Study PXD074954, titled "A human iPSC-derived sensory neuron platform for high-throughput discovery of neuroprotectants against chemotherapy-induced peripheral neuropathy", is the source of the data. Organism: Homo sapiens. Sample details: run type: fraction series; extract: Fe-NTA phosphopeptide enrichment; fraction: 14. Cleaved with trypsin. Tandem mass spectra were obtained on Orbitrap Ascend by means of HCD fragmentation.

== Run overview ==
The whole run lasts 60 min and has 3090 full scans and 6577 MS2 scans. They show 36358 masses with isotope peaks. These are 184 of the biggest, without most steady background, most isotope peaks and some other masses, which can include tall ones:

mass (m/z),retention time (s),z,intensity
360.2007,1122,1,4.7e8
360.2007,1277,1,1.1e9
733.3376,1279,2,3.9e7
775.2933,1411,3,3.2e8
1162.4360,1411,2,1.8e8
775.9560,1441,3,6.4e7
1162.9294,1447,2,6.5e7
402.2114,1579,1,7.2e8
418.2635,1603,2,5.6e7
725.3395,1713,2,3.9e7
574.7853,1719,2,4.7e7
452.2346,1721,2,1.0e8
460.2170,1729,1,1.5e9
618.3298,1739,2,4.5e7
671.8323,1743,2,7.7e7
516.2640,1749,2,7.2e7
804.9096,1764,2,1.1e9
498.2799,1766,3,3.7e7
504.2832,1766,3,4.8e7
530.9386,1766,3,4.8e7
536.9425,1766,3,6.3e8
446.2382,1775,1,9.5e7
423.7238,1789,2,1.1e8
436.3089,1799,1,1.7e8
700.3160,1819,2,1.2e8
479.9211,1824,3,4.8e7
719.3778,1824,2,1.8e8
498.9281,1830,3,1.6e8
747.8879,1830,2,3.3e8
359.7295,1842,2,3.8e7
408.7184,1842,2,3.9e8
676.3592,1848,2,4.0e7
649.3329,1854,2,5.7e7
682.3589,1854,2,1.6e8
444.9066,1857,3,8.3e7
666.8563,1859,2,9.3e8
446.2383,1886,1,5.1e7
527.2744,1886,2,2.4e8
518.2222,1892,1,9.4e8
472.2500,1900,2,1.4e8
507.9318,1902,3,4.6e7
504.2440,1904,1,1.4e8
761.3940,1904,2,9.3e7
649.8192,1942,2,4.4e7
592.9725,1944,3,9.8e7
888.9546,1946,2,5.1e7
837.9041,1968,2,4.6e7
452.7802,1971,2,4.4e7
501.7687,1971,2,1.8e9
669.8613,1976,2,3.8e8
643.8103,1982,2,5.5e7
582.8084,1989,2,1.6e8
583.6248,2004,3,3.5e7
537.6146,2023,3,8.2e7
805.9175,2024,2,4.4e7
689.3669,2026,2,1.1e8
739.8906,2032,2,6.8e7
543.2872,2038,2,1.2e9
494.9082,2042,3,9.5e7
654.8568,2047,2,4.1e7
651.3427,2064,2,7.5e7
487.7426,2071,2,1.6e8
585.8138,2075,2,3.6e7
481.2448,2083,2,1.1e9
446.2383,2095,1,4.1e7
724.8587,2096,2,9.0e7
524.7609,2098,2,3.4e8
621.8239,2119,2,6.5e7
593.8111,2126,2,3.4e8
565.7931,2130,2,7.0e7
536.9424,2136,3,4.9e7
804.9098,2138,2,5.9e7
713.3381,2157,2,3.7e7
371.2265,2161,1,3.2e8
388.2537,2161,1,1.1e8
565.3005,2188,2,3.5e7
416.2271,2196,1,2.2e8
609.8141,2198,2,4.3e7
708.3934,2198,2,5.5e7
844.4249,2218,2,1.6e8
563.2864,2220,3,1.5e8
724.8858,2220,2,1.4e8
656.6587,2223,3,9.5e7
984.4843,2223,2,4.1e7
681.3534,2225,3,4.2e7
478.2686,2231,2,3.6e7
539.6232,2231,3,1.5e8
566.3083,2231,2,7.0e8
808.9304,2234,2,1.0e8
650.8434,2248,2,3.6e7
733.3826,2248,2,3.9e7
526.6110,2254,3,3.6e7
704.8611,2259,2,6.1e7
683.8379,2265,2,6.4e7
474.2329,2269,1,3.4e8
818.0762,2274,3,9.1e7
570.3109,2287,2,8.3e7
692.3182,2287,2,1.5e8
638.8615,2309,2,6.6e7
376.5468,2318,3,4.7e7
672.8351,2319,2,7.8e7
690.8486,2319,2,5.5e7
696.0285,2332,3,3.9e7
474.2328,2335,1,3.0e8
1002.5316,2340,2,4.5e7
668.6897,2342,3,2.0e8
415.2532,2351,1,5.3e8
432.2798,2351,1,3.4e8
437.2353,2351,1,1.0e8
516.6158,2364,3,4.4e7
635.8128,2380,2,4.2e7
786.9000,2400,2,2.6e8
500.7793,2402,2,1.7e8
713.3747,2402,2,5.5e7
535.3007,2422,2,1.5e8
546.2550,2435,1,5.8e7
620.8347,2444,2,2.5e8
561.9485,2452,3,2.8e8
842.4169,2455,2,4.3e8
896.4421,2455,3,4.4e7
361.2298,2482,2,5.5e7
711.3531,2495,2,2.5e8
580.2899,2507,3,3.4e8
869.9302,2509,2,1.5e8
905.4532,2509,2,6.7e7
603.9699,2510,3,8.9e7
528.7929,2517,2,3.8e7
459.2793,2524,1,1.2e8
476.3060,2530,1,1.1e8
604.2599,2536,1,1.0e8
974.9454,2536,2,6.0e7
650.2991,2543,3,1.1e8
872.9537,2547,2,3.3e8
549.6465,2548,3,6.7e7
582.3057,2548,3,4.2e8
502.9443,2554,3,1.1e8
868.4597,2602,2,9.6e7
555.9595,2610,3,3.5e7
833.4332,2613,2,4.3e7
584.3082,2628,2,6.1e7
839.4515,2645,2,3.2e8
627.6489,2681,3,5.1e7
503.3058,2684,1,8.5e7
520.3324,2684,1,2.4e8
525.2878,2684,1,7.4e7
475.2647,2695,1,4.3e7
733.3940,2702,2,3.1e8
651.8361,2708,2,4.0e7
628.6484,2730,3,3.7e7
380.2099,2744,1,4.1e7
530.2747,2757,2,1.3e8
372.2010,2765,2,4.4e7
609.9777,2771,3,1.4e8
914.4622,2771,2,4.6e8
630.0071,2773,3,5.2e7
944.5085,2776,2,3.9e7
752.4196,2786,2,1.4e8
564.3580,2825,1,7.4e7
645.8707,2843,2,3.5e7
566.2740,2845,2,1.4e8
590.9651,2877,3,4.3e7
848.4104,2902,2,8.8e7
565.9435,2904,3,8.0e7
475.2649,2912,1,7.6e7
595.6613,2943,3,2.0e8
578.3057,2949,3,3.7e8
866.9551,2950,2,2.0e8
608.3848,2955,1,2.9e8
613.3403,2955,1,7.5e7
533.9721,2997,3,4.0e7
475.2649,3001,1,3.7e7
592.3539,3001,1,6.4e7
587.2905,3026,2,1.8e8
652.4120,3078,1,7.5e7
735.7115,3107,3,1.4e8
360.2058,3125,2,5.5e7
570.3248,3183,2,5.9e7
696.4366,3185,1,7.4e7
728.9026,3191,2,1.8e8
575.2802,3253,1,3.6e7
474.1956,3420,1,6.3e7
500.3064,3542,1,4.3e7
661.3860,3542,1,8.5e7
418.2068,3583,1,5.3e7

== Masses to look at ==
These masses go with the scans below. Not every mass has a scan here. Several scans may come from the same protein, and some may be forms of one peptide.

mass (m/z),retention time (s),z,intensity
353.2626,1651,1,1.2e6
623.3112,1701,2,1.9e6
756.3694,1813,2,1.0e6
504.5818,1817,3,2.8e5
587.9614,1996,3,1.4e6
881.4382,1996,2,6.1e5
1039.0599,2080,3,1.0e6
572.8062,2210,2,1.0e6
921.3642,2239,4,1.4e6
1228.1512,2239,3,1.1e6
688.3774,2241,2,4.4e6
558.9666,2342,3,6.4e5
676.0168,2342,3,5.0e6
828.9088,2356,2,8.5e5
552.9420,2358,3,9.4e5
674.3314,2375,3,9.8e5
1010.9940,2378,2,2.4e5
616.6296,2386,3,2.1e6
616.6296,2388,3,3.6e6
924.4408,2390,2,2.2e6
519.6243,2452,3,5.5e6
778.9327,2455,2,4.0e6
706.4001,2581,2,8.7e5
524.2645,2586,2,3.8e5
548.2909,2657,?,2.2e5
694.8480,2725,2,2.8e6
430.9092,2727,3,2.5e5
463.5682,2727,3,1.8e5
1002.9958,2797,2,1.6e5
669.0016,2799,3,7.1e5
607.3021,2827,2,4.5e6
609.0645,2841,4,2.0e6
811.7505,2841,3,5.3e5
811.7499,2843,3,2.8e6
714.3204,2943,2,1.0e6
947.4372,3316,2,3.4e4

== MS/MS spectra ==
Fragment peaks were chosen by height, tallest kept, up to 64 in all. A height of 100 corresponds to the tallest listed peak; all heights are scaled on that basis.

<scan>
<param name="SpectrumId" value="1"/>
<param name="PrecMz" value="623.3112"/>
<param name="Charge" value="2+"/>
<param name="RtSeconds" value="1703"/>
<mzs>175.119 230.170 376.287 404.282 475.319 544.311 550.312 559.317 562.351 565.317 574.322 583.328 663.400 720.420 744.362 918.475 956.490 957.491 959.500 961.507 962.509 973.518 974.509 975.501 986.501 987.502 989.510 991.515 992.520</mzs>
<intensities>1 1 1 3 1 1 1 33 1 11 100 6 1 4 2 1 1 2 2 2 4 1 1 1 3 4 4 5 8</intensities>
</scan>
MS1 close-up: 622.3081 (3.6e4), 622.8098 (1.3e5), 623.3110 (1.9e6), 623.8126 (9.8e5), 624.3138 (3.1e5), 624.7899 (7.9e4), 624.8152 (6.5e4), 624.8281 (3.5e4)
Peak assignments: 175.119 is y1, 404.282 is b1, 475.319 is b2, 562.351 is b3, 663.400 is b4, 720.420 is b5, 744.362 is y8-98, 973.518 is b8-98, 376.287 is a1, 574.322 is precursor-98^2
Match: (tmtpro)-VASTGPS(ph)SR
Match probability: 0.45
Lower-ranked matches: (tmtpro)-VASTGPSS(ph)R, 0.40; something else, 0.15
Source protein: Microtubule-associated protein 4 (MAP4, P27816)

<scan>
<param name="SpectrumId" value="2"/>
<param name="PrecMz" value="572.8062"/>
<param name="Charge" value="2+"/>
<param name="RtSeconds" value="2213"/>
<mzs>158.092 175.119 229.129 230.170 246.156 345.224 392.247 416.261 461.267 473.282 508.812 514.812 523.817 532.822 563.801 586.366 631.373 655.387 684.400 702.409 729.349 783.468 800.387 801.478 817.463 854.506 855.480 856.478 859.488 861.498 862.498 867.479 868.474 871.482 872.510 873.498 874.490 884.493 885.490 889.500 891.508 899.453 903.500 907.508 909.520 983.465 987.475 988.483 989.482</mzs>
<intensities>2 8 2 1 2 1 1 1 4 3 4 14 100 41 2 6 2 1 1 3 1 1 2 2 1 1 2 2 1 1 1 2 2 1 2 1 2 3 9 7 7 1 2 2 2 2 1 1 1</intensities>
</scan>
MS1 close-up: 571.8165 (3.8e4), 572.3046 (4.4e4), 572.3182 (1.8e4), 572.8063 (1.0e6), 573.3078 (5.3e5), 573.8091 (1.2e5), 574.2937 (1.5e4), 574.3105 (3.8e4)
Peak assignments: 175.119 is y1, 246.156 is y2, 345.224 is y3, 416.261 is y4, 473.282 is y5, 586.366 is y6, 392.247 is b1, 729.349 is b4, 800.387 is b5, 899.453 is b6, 158.092 is y1-17, 229.129 is y2-17, 655.387 is y7-98, 461.267 is b2-98, 631.373 is b4-98, 702.409 is b5-98, 801.478 is b6-98, 872.510 is b7-98, 523.817 is precursor-98^2, 563.801 is precursor-18^2
Match: (tmtpro)-SS(ph)LGAVAR
Match probability: 0.98
Source protein: G-protein coupled receptor-associated sorting protein 2 (GPRASP2, Q96D09)

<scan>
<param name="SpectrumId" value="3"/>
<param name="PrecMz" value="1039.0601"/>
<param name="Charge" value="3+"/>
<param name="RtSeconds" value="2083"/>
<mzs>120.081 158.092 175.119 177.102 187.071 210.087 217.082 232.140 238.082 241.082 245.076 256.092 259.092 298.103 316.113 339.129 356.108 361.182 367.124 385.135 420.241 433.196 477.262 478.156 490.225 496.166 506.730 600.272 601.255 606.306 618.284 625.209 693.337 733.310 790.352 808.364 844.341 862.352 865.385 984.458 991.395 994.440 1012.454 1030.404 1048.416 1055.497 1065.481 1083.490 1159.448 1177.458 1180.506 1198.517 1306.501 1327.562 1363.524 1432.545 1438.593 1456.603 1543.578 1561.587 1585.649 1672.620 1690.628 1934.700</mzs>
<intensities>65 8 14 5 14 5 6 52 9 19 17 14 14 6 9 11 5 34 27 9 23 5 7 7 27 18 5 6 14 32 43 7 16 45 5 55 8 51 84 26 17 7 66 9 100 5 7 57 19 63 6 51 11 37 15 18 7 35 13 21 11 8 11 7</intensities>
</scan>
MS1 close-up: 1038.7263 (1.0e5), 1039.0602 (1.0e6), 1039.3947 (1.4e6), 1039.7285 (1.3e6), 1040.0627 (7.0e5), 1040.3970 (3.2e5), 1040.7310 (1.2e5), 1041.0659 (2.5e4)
Peak assignments: 175.119 is y1, 232.140 is y2, 361.182 is y3, 490.225 is y4, 618.284 is y5, 733.310 is y6, 862.352 is y7, 991.395 is y8, 1048.416 is y9, 1177.458 is y10, 1306.501 is y11, 1363.524 is y12, 420.241 is b1, 477.262 is b2, 606.306 is b3, 693.337 is b4, 808.364 is b5, 865.385 is b6, 1012.454 is b7, 1083.490 is b8, 1198.517 is b9, 1327.562 is b10, 1456.603 is b11, 1585.649 is b12, 158.092 is y1-17, 600.272 is y5-18, 601.255 is y5-17, 844.341 is y7-18, 1030.404 is y9-18, 1159.448 is y10-18, 1432.545 is y13-98, 1561.587 is y14-98, 1690.628 is y15-98, 1934.700 is y17-98, 790.352 is b5-18, 994.440 is b7-18, 1065.481 is b8-18, 1180.506 is b9-18, 1438.593 is b11-18, 984.458 is a7, 1055.497 is a8, 187.071 is int. GE, 217.082 is int. ES, 241.082 is int. EE-18, 245.076 is int. DE, 259.092 is int. EE, 298.103 is int. ADE-18, 316.113 is int. ADE, 120.081 is immonium F
Match: (tmtpro)-DGESDGFADEEES(ph)GEEGEEDQEEGR
Match probability: 0.99
Source protein: Nestin (NES, P48681)

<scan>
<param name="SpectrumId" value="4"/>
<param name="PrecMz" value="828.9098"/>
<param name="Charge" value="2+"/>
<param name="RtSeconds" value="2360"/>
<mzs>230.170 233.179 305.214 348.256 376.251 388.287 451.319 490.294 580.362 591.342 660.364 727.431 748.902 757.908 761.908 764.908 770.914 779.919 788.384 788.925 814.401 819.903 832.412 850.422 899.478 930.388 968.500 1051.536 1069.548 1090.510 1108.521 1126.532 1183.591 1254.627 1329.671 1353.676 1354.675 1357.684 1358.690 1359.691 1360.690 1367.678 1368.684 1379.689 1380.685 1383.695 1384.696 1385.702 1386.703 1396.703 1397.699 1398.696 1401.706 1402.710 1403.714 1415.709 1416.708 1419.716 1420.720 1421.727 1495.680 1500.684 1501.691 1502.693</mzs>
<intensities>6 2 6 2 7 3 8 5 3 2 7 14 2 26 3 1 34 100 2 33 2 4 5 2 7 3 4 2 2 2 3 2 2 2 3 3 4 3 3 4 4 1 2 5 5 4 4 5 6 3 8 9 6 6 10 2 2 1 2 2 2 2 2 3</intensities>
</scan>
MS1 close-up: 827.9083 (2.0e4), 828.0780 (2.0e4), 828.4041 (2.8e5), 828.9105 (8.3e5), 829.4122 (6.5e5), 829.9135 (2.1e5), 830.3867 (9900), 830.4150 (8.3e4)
Peak assignments: 451.319 is y1, 580.362 is y2, 727.431 is y3, 899.478 is y5, 376.251 is b1, 490.294 is b2, 591.342 is b3, 930.388 is b6, 968.500 is y6-98, 1069.548 is y7-98, 1183.591 is y8-98, 660.364 is b4-98, 832.412 is b6-98, 1108.521 is b8-98, 348.256 is a1, 779.919 is precursor-98^2, 819.903 is precursor-18^2, 305.214 is cleaved tag
Match: (tmtpro)-ANTS(ph)GDFEK(tmtpro)
Match probability: 0.99
Source protein: E3 SUMO-protein ligase RanBP2 (RANBP2, P49792) (or a close relative)

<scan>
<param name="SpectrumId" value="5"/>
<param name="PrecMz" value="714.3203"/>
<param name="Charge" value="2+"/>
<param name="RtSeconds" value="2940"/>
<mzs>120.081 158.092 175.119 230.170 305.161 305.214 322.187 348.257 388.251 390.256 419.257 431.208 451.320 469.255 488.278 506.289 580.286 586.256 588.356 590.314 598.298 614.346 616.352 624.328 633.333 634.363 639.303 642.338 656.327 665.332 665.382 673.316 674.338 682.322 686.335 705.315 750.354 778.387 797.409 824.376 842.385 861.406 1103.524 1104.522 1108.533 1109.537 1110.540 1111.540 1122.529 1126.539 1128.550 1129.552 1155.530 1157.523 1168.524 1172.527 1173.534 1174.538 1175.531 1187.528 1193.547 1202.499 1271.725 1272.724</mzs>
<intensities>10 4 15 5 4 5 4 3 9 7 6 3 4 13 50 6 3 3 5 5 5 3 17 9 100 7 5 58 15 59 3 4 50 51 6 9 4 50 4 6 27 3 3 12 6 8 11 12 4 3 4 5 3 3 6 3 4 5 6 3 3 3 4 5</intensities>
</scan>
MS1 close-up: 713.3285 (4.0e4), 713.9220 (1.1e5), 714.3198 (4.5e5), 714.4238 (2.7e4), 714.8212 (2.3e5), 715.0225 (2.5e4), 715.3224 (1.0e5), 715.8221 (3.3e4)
Peak assignments: 175.119 is y1, 322.187 is y2, 469.255 is y3, 598.298 is y4, 842.385 is y6, 419.257 is b1, 586.256 is b2, 158.092 is y1-17, 305.161 is y2-17, 580.286 is y4-18, 778.387 is y6-64, 824.376 is y6-18, 488.278 is b2-98, 861.406 is b5-98, 665.332 is precursor-98^2, 682.322 is precursor-64^2, 705.315 is precursor-18^2, 120.081 is immonium F, 305.214 is cleaved tag
Match: (tmtpro)-NS(ph)PM(ox)EFFR
Match probability: 0.99
Source protein: Ribosomal protein S6 kinase delta-1 (RPS6KC1, Q96S38)

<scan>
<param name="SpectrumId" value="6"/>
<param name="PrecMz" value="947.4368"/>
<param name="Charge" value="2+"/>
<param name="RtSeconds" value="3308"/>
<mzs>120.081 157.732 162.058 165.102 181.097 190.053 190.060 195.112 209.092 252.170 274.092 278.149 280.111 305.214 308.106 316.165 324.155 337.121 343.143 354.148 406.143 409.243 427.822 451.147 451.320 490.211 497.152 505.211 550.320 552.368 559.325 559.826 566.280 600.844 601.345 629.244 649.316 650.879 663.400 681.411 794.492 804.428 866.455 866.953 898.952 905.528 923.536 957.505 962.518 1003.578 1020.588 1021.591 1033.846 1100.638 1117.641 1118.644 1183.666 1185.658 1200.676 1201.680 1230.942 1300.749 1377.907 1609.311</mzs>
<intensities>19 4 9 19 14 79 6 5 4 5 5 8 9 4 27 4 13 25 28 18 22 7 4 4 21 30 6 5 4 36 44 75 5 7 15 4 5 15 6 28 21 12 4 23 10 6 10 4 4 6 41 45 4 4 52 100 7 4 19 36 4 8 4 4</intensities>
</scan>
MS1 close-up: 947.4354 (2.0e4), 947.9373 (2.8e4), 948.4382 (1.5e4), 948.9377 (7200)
Peak assignments: 451.320 is y1, 552.368 is y2, 681.411 is y3, 794.492 is y4, 923.536 is y5, 1020.588 is y6, 1117.641 is y7, 559.325 is y7^2, 190.053 is b1, 337.121 is b2, 497.152 is b3, 663.400 is y3-18, 905.528 is y5-18, 550.320 is y7-18^2, 1200.676 is y8-98, 600.844 is y8-98^2, 162.058 is a1, 195.112 is int. PP, 280.111 is int. FC(cam)-28, 308.106 is int. FC(cam), 324.155 is int. PPE, 566.280 is int. PPELE, 120.081 is immonium F, 305.214 is cleaved tag, 1021.591 is y6 M+1
Match: (ac)-M(ox)FC(cam)VT(ph)PPELETK(tmtpro)
Match probability: 0.99
Source protein: Phosphoribosyl pyrophosphate synthase-associated protein 2 (PRPSAP2, O60256)

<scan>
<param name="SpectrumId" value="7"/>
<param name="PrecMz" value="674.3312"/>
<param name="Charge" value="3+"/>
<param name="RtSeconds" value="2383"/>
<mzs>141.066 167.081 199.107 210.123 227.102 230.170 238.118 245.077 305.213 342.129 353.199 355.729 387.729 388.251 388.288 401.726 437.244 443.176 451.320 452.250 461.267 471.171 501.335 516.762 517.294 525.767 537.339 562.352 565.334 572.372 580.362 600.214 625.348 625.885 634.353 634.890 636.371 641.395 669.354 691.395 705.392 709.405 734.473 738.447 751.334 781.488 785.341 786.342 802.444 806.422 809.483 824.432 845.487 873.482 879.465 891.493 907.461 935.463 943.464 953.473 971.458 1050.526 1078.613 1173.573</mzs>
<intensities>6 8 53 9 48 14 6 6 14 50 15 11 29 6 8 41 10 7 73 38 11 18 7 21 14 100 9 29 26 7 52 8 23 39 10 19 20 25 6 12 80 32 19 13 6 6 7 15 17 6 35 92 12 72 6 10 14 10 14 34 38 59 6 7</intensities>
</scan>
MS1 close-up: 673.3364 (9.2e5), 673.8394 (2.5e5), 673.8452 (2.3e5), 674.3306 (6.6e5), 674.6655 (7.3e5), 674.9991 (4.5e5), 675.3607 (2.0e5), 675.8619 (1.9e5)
Peak assignments: 451.320 is y1, 580.362 is y2, 709.405 is y3, 824.432 is y4, 953.473 is y5, 1050.526 is y6, 525.767 is y6^2, 452.250 is b1, 565.334 is b2, 636.371 is b3, 971.458 is b6, 562.352 is y2-18, 691.395 is y3-18, 806.422 is y4-18, 935.463 is y5-18, 516.762 is y6-18^2, 501.335 is b2-64, 572.372 is b3-64, 705.392 is b4-98, 802.444 is b5-98, 873.482 is b6-98, 907.461 is b6-64, 537.339 is a2, 943.464 is a6, 199.107 is int. PE-28, 227.102 is int. PE, 245.077 is int. ED, 342.129 is int. PED, 471.171 is int. PEDE, 600.214 is int. PEDEE, 305.213 is cleaved tag
Match: (tmtpro)-M(ox)LAS(ph)PAPEDEEK(tmtpro)
Match probability: 0.99
Source protein: TBC1 domain family member 16 (TBC1D16, Q8TBP0)

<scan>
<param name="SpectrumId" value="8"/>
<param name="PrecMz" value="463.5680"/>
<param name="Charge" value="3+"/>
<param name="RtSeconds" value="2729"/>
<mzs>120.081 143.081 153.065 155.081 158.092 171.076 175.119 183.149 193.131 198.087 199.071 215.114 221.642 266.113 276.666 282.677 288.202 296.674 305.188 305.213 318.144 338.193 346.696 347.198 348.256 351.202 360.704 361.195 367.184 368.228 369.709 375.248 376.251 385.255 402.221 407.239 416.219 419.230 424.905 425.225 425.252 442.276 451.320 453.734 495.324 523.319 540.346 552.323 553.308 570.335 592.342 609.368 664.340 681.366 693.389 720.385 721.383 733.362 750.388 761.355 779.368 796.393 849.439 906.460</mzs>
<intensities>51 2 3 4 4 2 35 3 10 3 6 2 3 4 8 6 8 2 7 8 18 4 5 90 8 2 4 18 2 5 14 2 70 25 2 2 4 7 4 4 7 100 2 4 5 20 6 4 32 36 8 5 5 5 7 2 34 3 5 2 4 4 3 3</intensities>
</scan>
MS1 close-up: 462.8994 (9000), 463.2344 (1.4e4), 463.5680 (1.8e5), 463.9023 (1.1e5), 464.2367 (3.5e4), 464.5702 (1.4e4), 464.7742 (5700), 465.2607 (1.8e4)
Peak assignments: 175.119 is y1, 288.202 is y2, 385.255 is y3, 193.131 is y3^2, 442.276 is y4, 221.642 is y4^2, 570.335 is y5, 376.251 is b1, 523.319 is b2, 158.092 is y1-17, 368.228 is y3-17, 425.252 is y4-17, 553.308 is y5-17, 681.366 is y6-18, 592.342 is b3-98, 721.383 is b4-98, 849.439 is b5-98, 906.460 is b6-98, 348.256 is a1, 495.324 is a2, 155.081 is int. GP, 120.081 is immonium F, 305.213 is cleaved tag
Match: (tmtpro)-AFS(ph)EQGPLR
Match probability: 0.99
Source protein: Folliculin-interacting protein 1 (FNIP1, Q8TF40)

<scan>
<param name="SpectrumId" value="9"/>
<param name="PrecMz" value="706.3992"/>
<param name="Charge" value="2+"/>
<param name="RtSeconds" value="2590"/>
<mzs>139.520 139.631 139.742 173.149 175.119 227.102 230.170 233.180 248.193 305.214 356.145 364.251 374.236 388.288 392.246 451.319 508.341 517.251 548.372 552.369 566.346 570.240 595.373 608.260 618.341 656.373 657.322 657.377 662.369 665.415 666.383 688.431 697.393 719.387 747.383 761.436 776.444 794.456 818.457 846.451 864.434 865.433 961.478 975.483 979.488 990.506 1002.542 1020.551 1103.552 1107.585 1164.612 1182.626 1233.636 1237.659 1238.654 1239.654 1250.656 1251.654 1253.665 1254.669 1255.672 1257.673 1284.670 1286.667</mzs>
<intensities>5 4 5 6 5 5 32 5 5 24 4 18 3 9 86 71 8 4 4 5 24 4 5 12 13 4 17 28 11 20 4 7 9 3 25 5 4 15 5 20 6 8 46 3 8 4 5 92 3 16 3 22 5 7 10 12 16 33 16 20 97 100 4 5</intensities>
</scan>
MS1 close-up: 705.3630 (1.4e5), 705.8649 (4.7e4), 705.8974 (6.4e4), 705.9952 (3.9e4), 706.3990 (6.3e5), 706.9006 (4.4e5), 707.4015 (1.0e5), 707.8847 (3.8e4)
Peak assignments: 451.319 is y1, 566.346 is y2, 665.415 is y3, 794.456 is y4, 1020.551 is y6, 392.246 is b1, 618.341 is b3, 747.383 is b4, 846.451 is b5, 961.478 is b6, 776.444 is y4-18, 1002.542 is y6-18, 364.251 is a1, 719.387 is a4, 818.457 is a5, 697.393 is precursor-18^2, 227.102 is int. PE, 356.145 is int. PEE, 570.240 is int. PEEVD, 305.214 is cleaved tag
Match: (tmtpro)-SPEEVDK(tmtpro)
Match probability: 0.98
Source protein: Nestin (NES, P48681)

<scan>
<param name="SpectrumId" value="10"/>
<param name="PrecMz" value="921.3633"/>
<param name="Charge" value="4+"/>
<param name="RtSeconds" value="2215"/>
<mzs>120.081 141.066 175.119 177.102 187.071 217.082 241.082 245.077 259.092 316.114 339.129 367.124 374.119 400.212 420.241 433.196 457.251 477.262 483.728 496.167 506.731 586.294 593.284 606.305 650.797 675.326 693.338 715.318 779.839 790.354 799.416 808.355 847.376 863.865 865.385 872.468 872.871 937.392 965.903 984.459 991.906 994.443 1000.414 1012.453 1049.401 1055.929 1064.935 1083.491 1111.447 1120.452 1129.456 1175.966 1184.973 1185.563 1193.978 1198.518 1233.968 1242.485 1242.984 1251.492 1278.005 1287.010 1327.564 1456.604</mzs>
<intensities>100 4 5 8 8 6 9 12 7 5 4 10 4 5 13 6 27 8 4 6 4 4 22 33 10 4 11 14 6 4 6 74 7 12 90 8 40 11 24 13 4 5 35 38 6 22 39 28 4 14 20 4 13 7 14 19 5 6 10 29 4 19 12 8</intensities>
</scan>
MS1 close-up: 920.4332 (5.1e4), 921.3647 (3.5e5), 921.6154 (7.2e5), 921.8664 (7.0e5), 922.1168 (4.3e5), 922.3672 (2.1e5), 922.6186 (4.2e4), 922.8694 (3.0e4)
Relative to scan 3, the neutral mass is about 567.27 Da heavier. Shared peaks include that scan's b4, b6, b7, b8, b9, b10, b11 and y1. Shifted by that mass: that scan's y2 to 799.416 (y8 here), y5 to 1185.563 (y11 here).
Peak assignments: 175.119 is y1, 457.251 is y5, 586.294 is y6, 799.416 is y8, 400.212 is y8^2, 1185.563 is y11, 593.284 is y11^2, 650.797 is y12^2, 715.318 is y13^2, 779.839 is y14^2, 872.871 is y16^2, 937.392 is y17^2, 965.903 is y18^2, 1049.401 is y19^2, 420.241 is b1, 477.262 is b2, 606.305 is b3, 693.338 is b4, 865.385 is b6, 1012.453 is b7, 1083.491 is b8, 1198.518 is b9, 1327.564 is b10, 1456.604 is b11, 863.865 is y16-18^2, 1000.414 is y19-98^2, 1064.935 is y20-98^2, 1129.456 is y21-98^2, 1193.978 is y22-98^2, 1233.968 is y22-18^2, 1251.492 is y23-98^2, 1287.010 is y24-98^2, 675.326 is b4-18, 790.354 is b5-18, 847.376 is b6-18, 994.443 is b7-18, 984.459 is a7, 187.071 is int. GE, 217.082 is int. ES, 241.082 is int. EE-18, 245.077 is int. DE, 259.092 is int. EE, 316.114 is int. ADE, 374.119 is int. DEE, 120.081 is immonium F
Match: (tmtpro)-DGESDGFADEEES(ph)GEEGEEDQEEGREPGAGR
Match probability: 0.99
Source protein: Nestin (NES, P48681)

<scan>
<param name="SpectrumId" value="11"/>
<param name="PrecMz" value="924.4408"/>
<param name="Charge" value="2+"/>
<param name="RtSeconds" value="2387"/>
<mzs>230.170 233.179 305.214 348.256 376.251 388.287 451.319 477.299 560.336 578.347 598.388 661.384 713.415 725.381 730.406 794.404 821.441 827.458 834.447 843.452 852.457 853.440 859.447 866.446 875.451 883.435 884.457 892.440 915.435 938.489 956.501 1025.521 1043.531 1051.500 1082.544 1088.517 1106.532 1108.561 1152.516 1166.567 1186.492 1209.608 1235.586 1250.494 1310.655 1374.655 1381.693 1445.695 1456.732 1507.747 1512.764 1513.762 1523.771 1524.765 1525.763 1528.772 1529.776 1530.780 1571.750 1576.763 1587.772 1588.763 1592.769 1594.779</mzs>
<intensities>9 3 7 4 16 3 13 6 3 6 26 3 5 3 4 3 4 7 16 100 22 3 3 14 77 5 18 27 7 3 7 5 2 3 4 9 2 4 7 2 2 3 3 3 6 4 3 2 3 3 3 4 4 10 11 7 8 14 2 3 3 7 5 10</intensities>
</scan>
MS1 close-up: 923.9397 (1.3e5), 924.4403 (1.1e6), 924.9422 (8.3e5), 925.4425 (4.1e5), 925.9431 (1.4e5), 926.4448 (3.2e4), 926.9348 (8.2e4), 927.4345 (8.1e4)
Peak assignments: 451.319 is y1, 598.388 is y2, 713.415 is y3, 827.458 is y4, 956.501 is y5, 376.251 is b1, 477.299 is b2, 578.347 is b3, 725.381 is b4, 1250.494 is b8, 938.489 is y5-18, 1025.521 is y6-98, 1374.655 is y9-98, 560.336 is b3-18, 661.384 is b4-64, 794.404 is b5-98, 1152.516 is b8-98, 1186.492 is b8-64, 348.256 is a1, 875.451 is precursor-98^2, 892.440 is precursor-64^2, 915.435 is precursor-18^2, 305.214 is cleaved tag
Match: (tmtpro)-ATTM(ox)S(ph)ENDFK(tmtpro)
Match probability: 0.98
Source protein: Junctional adhesion molecule B (JAM2, P57087)

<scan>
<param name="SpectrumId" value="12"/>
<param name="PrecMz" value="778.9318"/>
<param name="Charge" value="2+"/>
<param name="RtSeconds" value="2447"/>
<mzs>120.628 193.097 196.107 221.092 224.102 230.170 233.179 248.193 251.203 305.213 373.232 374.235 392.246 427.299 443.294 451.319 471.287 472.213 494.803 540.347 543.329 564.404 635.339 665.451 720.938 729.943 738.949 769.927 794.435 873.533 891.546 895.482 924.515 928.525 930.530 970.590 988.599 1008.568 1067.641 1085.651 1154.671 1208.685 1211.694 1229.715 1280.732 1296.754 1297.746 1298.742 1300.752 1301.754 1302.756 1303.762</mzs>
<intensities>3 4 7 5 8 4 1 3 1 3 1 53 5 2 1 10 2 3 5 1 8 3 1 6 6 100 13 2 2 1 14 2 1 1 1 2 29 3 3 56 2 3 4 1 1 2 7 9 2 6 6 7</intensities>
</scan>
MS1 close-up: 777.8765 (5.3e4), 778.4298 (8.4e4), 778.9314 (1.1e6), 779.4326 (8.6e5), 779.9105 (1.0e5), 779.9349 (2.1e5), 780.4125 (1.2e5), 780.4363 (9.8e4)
Peak assignments: 451.319 is y1, 564.404 is y2, 665.451 is y3, 891.546 is y5, 988.599 is y6, 494.803 is y6^2, 1085.651 is y7, 543.329 is y7^2, 472.213 is b1, 873.533 is y5-18, 970.590 is y6-18, 1067.641 is y7-18, 471.287 is b2-98, 794.435 is b5-98, 895.482 is b6-98, 1008.568 is b7-98, 729.943 is precursor-98^2, 769.927 is precursor-18^2, 635.339 is int. PPPETI, 305.213 is cleaved tag
Match: (tmtpro)-S(ph)PPPETIK(tmtpro)
Match probability: 0.90
Lower-ranked matches: (tmtpro)-S(ph)PPPETLK(tmtpro), 0.10
Source protein: Probable JmjC domain-containing histone demethylation protein 2C (JMJD1C, Q15652) (or a close relative)

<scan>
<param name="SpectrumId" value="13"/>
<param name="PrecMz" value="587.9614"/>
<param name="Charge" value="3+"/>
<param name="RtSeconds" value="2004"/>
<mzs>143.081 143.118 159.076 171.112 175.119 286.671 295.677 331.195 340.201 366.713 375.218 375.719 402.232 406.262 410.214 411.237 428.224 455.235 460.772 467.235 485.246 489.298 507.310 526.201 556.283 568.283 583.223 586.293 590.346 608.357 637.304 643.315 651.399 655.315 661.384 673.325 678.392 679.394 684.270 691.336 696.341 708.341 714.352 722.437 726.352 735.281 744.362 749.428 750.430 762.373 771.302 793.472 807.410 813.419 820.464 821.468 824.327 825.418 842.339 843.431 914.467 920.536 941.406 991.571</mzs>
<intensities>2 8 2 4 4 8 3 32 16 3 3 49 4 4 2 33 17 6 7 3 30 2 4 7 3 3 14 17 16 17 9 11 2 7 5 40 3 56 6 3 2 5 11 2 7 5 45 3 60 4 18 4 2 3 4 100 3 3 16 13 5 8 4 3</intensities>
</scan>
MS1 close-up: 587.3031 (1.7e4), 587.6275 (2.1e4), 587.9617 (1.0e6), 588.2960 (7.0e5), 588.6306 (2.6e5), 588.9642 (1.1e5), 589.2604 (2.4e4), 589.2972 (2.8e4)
Peak assignments: 175.119 is y1, 526.201 is y4, 583.223 is y5, 684.270 is y6, 771.302 is y7, 842.339 is y8, 941.406 is y9, 406.262 is b1, 507.310 is b2, 608.357 is b3, 679.394 is b4, 750.430 is b5, 821.468 is b6, 920.536 is b7, 991.571 is b8, 428.224 is y4-98, 485.246 is y5-98, 586.293 is y6-98, 673.325 is y7-98, 744.362 is y8-98, 824.327 is y8-18, 843.431 is y9-98, 914.467 is y10-98, 489.298 is b2-18, 590.346 is b3-18, 661.384 is b4-18, 651.399 is a4, 722.437 is a5, 793.472 is a6, 143.081 is int. AA, 143.118 is int. AV-28, 159.076 is int. AS, 171.112 is int. AV
Match: (tmtpro)-TTTAAAVASTGPSS(ph)R
Match probability: 0.55
Lower-ranked matches: (tmtpro)-TTTAAAVASTGPS(ph)SR, 0.45
Source protein: Microtubule-associated protein 4 (MAP4, P27816)

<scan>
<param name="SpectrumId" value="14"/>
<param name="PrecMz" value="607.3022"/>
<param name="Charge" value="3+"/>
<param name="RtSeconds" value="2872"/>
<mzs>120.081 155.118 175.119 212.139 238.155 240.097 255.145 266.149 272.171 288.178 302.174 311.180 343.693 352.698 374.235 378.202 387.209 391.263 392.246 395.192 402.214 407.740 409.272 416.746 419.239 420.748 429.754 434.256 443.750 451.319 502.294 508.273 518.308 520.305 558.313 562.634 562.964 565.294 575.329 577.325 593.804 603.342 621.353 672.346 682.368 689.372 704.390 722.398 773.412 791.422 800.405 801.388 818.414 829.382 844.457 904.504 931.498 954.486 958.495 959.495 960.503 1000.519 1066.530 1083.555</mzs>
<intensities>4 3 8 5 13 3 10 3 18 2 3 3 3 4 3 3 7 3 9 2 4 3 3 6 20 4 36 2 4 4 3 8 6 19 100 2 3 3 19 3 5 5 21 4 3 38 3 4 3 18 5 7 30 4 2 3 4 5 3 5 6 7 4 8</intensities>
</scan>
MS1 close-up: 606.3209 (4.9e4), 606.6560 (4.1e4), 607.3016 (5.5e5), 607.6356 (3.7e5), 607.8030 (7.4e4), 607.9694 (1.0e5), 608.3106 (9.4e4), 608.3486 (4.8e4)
Peak assignments: 175.119 is y1, 272.171 is y2, 419.239 is y3, 518.308 is y4, 575.329 is y5, 689.372 is y6, 818.414 is y7, 931.498 is y8, 392.246 is b1, 520.305 is b2, 621.353 is b3, 722.398 is b4, 255.145 is y2-17, 402.214 is y3-17, 672.346 is y6-17, 800.405 is y7-18, 801.388 is y7-17, 1000.519 is y9-98, 502.294 is b2-18, 603.342 is b3-18, 704.390 is b4-18, 791.422 is b5-98, 904.504 is b6-98, 120.081 is immonium F
Match: (tmtpro)-SQTTS(ph)LENGVFPR
Match probability: 0.90
Lower-ranked matches: (tmtpro)-SQTT(ph)SLENGVFPR, 0.05
Source protein: Folliculin-interacting protein 1 (FNIP1, Q8TF40)

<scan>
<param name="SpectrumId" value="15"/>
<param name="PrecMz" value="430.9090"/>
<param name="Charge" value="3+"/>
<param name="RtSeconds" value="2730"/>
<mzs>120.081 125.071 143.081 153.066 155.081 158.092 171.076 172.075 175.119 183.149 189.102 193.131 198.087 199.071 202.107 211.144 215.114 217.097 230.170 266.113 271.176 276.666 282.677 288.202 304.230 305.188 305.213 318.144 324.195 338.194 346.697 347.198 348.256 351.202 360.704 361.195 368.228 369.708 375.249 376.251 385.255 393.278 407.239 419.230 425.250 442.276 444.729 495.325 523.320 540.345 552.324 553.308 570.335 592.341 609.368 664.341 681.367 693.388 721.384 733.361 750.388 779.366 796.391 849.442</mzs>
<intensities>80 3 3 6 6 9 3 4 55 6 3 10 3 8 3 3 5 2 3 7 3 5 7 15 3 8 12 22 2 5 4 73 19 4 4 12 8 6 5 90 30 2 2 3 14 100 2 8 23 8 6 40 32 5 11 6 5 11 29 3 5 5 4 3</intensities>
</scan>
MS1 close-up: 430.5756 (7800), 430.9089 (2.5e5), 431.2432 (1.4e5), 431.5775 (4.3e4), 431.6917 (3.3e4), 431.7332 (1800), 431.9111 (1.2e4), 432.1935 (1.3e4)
Compared with scan 8, the neutral mass is about 97.98 Da lighter. The peaks in common include that scan's b1, b2, y1, y2, y3, y3^2, y4 and y5.
Peak assignments: 175.119 is y1, 288.202 is y2, 385.255 is y3, 193.131 is y3^2, 442.276 is y4, 570.335 is y5, 376.251 is b1, 523.320 is b2, 592.341 is b3, 721.384 is b4, 849.442 is b5, 158.092 is y1-17, 271.176 is y2-17, 368.228 is y3-17, 425.250 is y4-17, 553.308 is y5-17, 681.367 is y6-18, 750.388 is y7-18, 348.256 is a1, 495.325 is a2, 693.388 is a4, 155.081 is int. GP, 171.076 is int. S(-h2o)E-28, 183.149 is int. PL-28, 189.102 is int. FS(-h2o)-28, 199.071 is int. S(-h2o)E, 211.144 is int. PL, 217.097 is int. FS(-h2o), 120.081 is immonium F, 305.213 is cleaved tag
Match: (tmtpro)-AFS(-h2o)EQGPLR
Match probability: 0.75
Lower-ranked matches: (tmtpro)-AFSE(-h2o)QGPLR, 0.15
Source protein: Folliculin-interacting protein 1 (FNIP1, Q8TF40)

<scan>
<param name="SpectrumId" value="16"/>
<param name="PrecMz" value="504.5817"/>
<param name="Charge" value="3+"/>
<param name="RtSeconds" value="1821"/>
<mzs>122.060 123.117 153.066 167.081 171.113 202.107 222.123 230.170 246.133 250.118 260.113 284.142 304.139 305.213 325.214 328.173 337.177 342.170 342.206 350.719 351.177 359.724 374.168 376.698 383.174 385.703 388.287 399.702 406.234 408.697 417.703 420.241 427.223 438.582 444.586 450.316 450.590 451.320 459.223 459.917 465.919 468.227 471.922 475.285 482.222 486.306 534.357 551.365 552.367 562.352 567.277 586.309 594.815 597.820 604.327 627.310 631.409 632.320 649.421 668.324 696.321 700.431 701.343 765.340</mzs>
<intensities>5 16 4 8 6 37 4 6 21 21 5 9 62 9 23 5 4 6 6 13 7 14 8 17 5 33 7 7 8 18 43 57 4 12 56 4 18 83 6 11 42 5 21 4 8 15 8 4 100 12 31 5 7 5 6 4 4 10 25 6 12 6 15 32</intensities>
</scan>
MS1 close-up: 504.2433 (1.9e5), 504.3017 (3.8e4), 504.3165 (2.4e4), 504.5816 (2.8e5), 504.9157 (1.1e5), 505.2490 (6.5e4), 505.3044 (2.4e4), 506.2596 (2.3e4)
Peak assignments: 451.320 is y1, 552.367 is y2, 649.421 is y3, 325.214 is y3^2, 420.241 is b1, 567.277 is b2, 696.321 is b3, 534.357 is y2-18, 631.409 is y3-18, 359.724 is y4-98^2, 632.320 is b3-64, 765.340 is b4-98, 668.324 is a3, 471.922 is precursor-98^3, 305.213 is cleaved tag
Match: (tmtpro)-DM(ox)ES(ph)PTK(tmtpro)
Match probability: 0.99
Source protein: Microtubule-associated protein 4 (MAP4, P27816)

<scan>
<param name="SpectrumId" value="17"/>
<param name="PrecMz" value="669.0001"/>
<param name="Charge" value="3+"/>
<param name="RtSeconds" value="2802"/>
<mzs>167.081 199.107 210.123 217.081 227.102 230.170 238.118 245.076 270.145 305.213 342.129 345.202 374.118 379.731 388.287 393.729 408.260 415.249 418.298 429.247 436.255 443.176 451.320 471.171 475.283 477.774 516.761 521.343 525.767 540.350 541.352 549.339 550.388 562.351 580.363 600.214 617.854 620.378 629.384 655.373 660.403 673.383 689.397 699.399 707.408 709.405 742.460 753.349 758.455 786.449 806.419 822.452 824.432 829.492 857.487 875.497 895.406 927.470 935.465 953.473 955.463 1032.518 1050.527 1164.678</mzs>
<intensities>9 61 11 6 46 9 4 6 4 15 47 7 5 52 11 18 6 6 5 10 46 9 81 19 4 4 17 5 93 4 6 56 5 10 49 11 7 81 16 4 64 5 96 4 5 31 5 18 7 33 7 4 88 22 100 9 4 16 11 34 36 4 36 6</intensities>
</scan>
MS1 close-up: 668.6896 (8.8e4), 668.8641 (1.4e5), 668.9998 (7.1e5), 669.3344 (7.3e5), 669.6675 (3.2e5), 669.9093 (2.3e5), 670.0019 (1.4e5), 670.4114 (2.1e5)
Relative to scan 7, this peptide measures about 15.99 Da lighter. Recurring here: scan 7's y1, y2, y3, y4, y5, y6 and y6^2. Shifted by that mass: that scan's b1 to 436.255, b2 to 549.339, b3 to 620.378, b6 to 955.463.
Peak assignments: 451.320 is y1, 580.363 is y2, 709.405 is y3, 824.432 is y4, 953.473 is y5, 1050.527 is y6, 525.767 is y6^2, 436.255 is b1, 549.339 is b2, 620.378 is b3, 955.463 is b6, 562.351 is y2-18, 806.419 is y4-18, 935.465 is y5-18, 1032.518 is y6-18, 516.761 is y6-18^2, 689.397 is b4-98, 786.449 is b5-98, 857.487 is b6-98, 408.260 is a1, 521.343 is a2, 927.470 is a6, 199.107 is int. PE-28, 217.081 is int. ED-28, 227.102 is int. PE, 245.076 is int. ED, 342.129 is int. PED, 374.118 is int. EDE, 471.171 is int. PEDE, 600.214 is int. PEDEE, 305.213 is cleaved tag
Match: (tmtpro)-MLAS(ph)PAPEDEEK(tmtpro)
Match probability: 0.99
Source protein: TBC1 domain family member 16 (TBC1D16, Q8TBP0)

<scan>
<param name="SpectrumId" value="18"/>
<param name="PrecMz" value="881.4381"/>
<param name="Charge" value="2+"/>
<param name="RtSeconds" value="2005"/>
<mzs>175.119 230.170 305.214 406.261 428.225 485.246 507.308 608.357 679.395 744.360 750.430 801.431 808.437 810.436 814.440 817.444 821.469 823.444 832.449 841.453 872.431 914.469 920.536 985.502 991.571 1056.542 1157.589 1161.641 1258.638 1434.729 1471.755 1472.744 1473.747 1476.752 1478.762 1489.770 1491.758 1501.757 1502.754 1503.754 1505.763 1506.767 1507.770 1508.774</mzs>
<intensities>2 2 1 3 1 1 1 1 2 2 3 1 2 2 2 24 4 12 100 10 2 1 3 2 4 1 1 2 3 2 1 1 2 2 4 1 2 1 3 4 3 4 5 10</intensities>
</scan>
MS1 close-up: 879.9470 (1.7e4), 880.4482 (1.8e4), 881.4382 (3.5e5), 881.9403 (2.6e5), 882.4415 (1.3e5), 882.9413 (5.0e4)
Peak assignments: 175.119 is y1, 406.261 is b1, 507.308 is b2, 608.357 is b3, 679.395 is b4, 750.430 is b5, 821.469 is b6, 920.536 is b7, 991.571 is b8, 428.225 is y4-98, 485.246 is y5-98, 744.360 is y8-98, 914.469 is y10-98, 985.502 is y11-98, 1056.542 is y12-98, 1157.589 is y13-98, 1258.638 is y14-98, 1161.641 is b10-18, 1489.770 is b14-98, 832.449 is precursor-98^2, 872.431 is precursor-18^2, 305.214 is cleaved tag
Match: (tmtpro)-TTTAAAVASTGPS(ph)SR
Match probability: 0.50
Lower-ranked matches: (tmtpro)-TTTAAAVASTGPSS(ph)R, 0.45
Source protein: Microtubule-associated protein 4 (MAP4, P27816)

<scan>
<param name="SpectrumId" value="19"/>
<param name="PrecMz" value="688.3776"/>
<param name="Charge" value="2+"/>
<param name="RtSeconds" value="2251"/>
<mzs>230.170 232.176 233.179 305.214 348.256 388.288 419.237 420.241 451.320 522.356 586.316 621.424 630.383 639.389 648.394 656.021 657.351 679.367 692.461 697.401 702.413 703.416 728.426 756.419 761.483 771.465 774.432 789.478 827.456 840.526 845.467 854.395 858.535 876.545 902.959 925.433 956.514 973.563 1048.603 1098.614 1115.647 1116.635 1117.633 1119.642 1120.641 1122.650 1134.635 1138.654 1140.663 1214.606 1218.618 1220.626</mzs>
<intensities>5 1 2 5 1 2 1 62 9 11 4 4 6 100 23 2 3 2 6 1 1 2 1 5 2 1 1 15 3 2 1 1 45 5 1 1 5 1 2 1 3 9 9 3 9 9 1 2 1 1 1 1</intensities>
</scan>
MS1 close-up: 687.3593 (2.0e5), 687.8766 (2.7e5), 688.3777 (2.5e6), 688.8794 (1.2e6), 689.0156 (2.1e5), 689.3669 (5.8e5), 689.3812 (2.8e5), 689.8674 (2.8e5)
Peak assignments: 451.320 is y1, 522.356 is y2, 621.424 is y3, 692.461 is y4, 956.514 is y6, 420.241 is b1, 854.395 is b5, 925.433 is b6, 761.483 is y5-98, 858.535 is y6-98, 586.316 is b3-98, 657.351 is b4-98, 756.419 is b5-98, 827.456 is b6-98, 639.389 is precursor-98^2, 679.367 is precursor-18^2, 305.214 is cleaved tag
Match: (tmtpro)-DPS(ph)AVAK(tmtpro)
Match probability: 0.99
Source protein: Glucose-6-phosphate isomerase (GPI, P06744)

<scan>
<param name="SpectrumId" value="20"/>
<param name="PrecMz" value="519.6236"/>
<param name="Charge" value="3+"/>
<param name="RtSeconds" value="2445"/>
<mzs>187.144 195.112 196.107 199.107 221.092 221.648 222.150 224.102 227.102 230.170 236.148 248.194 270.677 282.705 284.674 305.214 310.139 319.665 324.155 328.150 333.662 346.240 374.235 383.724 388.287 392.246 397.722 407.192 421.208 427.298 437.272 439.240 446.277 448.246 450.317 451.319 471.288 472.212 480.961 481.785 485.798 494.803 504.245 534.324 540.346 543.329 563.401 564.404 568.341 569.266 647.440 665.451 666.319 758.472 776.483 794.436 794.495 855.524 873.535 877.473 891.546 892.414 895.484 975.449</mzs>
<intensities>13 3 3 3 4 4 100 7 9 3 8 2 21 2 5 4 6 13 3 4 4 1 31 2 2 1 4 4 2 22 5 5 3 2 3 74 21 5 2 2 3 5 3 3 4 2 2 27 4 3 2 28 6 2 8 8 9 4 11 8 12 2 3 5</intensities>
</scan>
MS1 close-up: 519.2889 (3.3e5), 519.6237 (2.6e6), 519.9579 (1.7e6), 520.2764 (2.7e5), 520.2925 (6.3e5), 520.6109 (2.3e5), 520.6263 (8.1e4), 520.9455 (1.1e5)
The same neutral mass as scan 12, in a different charge state and at about the same time. The peaks in common include scan 12's b1, y1, y2, y3, y5, y6^2 and y7^2.
Peak assignments: 451.319 is y1, 564.404 is y2, 282.705 is y2^2, 665.451 is y3, 794.495 is y4, 891.546 is y5, 446.277 is y5^2, 494.803 is y6^2, 543.329 is y7^2, 472.212 is b1, 569.266 is b2, 666.319 is b3, 892.414 is b5, 647.440 is y3-18, 776.483 is y4-18, 873.535 is y5-18, 437.272 is y5-18^2, 485.798 is y6-18^2, 534.324 is y7-18^2, 471.288 is b2-98, 568.341 is b3-98, 794.436 is b5-98, 895.484 is b6-98, 975.449 is b6-18, 195.112 is int. PP, 199.107 is int. PE-28, 227.102 is int. PE, 310.139 is int. PET-18, 324.155 is int. PPE, 328.150 is int. PET, 421.208 is int. PPPE, 305.214 is cleaved tag
Match: (tmtpro)-S(ph)PPPETIK(tmtpro)
Match probability: 0.90
Lower-ranked matches: (tmtpro)-S(ph)PPPETLK(tmtpro), 0.10
Source protein: Probable JmjC domain-containing histone demethylation protein 2C (JMJD1C, Q15652) (or a close relative)

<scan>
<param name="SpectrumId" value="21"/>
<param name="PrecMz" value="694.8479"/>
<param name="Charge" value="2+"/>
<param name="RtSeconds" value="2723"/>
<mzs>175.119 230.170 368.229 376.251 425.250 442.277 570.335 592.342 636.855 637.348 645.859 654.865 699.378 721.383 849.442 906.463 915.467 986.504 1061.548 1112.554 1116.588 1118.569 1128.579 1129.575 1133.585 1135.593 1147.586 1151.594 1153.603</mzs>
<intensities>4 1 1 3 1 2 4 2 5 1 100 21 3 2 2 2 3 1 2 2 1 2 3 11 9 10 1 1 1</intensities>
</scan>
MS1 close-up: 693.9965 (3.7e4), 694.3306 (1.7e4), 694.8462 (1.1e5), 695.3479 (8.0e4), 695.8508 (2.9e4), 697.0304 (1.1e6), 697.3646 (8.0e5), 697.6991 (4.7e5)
The same neutral mass as scan 8, at another charge and at about the same time. The peaks in common include scan 8's b1, y1, y4 and y5.
Peak assignments: 175.119 is y1, 442.277 is y4, 570.335 is y5, 699.378 is y6, 376.251 is b1, 368.229 is y3-17, 425.250 is y4-17, 915.467 is y8-98, 592.342 is b3-98, 721.383 is b4-98, 849.442 is b5-98, 906.463 is b6-98, 645.859 is precursor-98^2
Match: (tmtpro)-AFS(ph)EQGPLR
Match probability: 0.99
Source protein: Folliculin-interacting protein 1 (FNIP1, Q8TF40)

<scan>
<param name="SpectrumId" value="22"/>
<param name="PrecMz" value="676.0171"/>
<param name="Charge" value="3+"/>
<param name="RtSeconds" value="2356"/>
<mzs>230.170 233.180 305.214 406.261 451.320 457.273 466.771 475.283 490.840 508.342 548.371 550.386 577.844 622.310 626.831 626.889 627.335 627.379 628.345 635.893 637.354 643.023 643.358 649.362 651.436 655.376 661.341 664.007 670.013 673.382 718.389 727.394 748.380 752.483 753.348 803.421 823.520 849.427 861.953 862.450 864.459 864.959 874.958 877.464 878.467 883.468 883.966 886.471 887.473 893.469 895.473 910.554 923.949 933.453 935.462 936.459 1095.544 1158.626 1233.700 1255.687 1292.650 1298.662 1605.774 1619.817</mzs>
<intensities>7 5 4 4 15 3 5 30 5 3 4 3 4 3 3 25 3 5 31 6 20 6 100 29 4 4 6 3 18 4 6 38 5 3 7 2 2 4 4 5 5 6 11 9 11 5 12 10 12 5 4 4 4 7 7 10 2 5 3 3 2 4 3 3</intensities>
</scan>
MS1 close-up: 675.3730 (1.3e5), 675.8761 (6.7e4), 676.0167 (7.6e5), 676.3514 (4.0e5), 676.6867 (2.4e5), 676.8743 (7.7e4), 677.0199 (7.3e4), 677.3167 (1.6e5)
Peak assignments: nothing assigned
Match: none found

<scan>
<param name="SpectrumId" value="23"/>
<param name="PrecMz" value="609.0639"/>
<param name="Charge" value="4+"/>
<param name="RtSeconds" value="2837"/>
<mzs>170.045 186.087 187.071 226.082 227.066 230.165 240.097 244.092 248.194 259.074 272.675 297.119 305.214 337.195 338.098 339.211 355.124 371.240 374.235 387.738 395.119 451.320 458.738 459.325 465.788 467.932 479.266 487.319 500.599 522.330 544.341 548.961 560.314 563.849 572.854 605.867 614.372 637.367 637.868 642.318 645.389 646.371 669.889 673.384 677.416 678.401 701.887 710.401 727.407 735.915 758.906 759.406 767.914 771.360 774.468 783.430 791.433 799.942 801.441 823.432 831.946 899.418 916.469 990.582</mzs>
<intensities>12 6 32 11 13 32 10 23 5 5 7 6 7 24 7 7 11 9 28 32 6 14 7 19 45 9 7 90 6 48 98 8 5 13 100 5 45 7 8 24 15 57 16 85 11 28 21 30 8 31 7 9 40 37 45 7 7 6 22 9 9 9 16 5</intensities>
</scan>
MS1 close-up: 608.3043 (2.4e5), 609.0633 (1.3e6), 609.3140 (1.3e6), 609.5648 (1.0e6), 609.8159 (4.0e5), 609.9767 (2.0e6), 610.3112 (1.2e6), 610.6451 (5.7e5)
Peak assignments: 451.320 is y1, 677.416 is y3, 339.211 is y3^2, 774.468 is y4, 387.738 is y4^2, 465.788 is y5^2, 522.330 is y6^2, 572.854 is y7^2, 646.371 is y8^2, 710.401 is y9^2, 767.914 is y10^2, 831.946 is y11^2, 642.318 is b3, 771.360 is b4, 899.418 is b5, 563.849 is y7-18^2, 614.372 is y8-64^2, 637.367 is y8-18^2, 678.401 is y9-64^2, 701.887 is y9-17^2, 735.915 is y10-64^2, 758.906 is y10-18^2, 759.406 is y10-17^2, 799.942 is y11-64^2, 823.432 is y11-17^2, 487.319 is b2-98, 544.341 is b3-98, 673.384 is b4-98, 801.441 is b5-98, 916.469 is b6-98, 187.071 is int. GE, 244.092 is int. QD, 371.240 is int. TLR, 305.214 is cleaved tag, 637.868 is y8-18^2 M+1
Match: (tmtpro)-S(ph)LGEQDQM(ox)TLRPPEK(tmtpro)
Match probability: 0.99
Source protein: Nestin (NES, P48681)

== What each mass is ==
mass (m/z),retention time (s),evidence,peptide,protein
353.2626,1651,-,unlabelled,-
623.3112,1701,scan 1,(tmtpro)-VASTGPS(ph)SR (site uncertain),MAP4
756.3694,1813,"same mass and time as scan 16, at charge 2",(tmtpro)-DM(ox)ES(ph)PTK(tmtpro),MAP4
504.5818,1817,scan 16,(tmtpro)-DM(ox)ES(ph)PTK(tmtpro),MAP4
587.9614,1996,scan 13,(tmtpro)-TTTAAAVASTGPSS(ph)R (site uncertain),MAP4
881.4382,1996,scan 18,(tmtpro)-TTTAAAVASTGPS(ph)SR (site uncertain),MAP4
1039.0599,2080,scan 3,(tmtpro)-DGESDGFADEEES(ph)GEEGEEDQEEGR,NES
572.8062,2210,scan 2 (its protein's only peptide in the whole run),(tmtpro)-SS(ph)LGAVAR,GPRASP2 (rests on one peptide)
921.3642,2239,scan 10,(tmtpro)-DGESDGFADEEES(ph)GEEGEEDQEEGREPGAGR,NES
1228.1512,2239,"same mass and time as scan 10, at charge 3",(tmtpro)-DGESDGFADEEES(ph)GEEGEEDQEEGREPGAGR,NES
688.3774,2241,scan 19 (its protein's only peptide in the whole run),(tmtpro)-DPS(ph)AVAK(tmtpro),GPI (rests on one peptide)
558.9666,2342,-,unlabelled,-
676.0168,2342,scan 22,unlabelled,-
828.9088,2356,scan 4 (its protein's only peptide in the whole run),(tmtpro)-ANTS(ph)GDFEK(tmtpro),RANBP2 (or a close relative) (rests on one peptide)
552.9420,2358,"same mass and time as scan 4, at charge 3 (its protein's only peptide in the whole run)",(tmtpro)-ANTS(ph)GDFEK(tmtpro),RANBP2 (or a close relative) (rests on one peptide)
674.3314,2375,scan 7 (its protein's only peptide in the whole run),(tmtpro)-M(ox)LAS(ph)PAPEDEEK(tmtpro),TBC1D16 (rests on one peptide)
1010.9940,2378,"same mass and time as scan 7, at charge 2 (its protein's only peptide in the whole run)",(tmtpro)-M(ox)LAS(ph)PAPEDEEK(tmtpro),TBC1D16 (rests on one peptide)
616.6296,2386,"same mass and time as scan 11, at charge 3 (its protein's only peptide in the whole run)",(tmtpro)-ATTM(ox)S(ph)ENDFK(tmtpro),JAM2 (rests on one peptide)
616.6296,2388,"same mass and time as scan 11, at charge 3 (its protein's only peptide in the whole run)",(tmtpro)-ATTM(ox)S(ph)ENDFK(tmtpro),JAM2 (rests on one peptide)
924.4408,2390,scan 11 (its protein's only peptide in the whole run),(tmtpro)-ATTM(ox)S(ph)ENDFK(tmtpro),JAM2 (rests on one peptide)
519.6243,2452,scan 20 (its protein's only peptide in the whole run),(tmtpro)-S(ph)PPPETIK(tmtpro),JMJD1C (or a close relative) (rests on one peptide)
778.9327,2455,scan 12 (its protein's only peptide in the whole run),(tmtpro)-S(ph)PPPETIK(tmtpro),JMJD1C (or a close relative) (rests on one peptide)
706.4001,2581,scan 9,(tmtpro)-SPEEVDK(tmtpro),NES
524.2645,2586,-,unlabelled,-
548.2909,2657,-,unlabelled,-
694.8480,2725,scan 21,(tmtpro)-AFS(ph)EQGPLR,FNIP1
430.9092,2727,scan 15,(tmtpro)-AFS(-h2o)EQGPLR (site uncertain),FNIP1
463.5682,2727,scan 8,(tmtpro)-AFS(ph)EQGPLR,FNIP1
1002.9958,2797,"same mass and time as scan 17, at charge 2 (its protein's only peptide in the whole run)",(tmtpro)-MLAS(ph)PAPEDEEK(tmtpro),TBC1D16 (rests on one peptide)
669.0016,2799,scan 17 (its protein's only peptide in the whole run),(tmtpro)-MLAS(ph)PAPEDEEK(tmtpro),TBC1D16 (rests on one peptide)
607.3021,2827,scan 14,(tmtpro)-SQTTS(ph)LENGVFPR (site uncertain),FNIP1
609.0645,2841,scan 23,(tmtpro)-S(ph)LGEQDQM(ox)TLRPPEK(tmtpro),NES
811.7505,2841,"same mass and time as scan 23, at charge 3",(tmtpro)-S(ph)LGEQDQM(ox)TLRPPEK(tmtpro),NES
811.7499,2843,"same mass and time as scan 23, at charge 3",(tmtpro)-S(ph)LGEQDQM(ox)TLRPPEK(tmtpro),NES
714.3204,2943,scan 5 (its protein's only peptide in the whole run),(tmtpro)-NS(ph)PM(ox)EFFR,RPS6KC1 (rests on one peptide)
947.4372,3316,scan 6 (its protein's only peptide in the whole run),(ac)-M(ox)FC(cam)VT(ph)PPELETK(tmtpro),PRPSAP2 (rests on one peptide)

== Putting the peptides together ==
- Scans 1, 13, 16 and 18: 3 peptides of Microtubule-associated protein 4 (MAP4, P27816). These scans cover residues 277-283 and 810-824 of its 1152 residues.
- Scans 3, 9, 10 and 23: 4 peptides of Nestin (NES, P48681). These scans cover residues 768-782, 905-911 and 1406-1436 of its 1621 residues.
- Scans 8, 14, 15 and 21: 2 peptides of Folliculin-interacting protein 1 (FNIP1, Q8TF40). These scans cover residues 218-226 and 292-304 of its 1166 residues.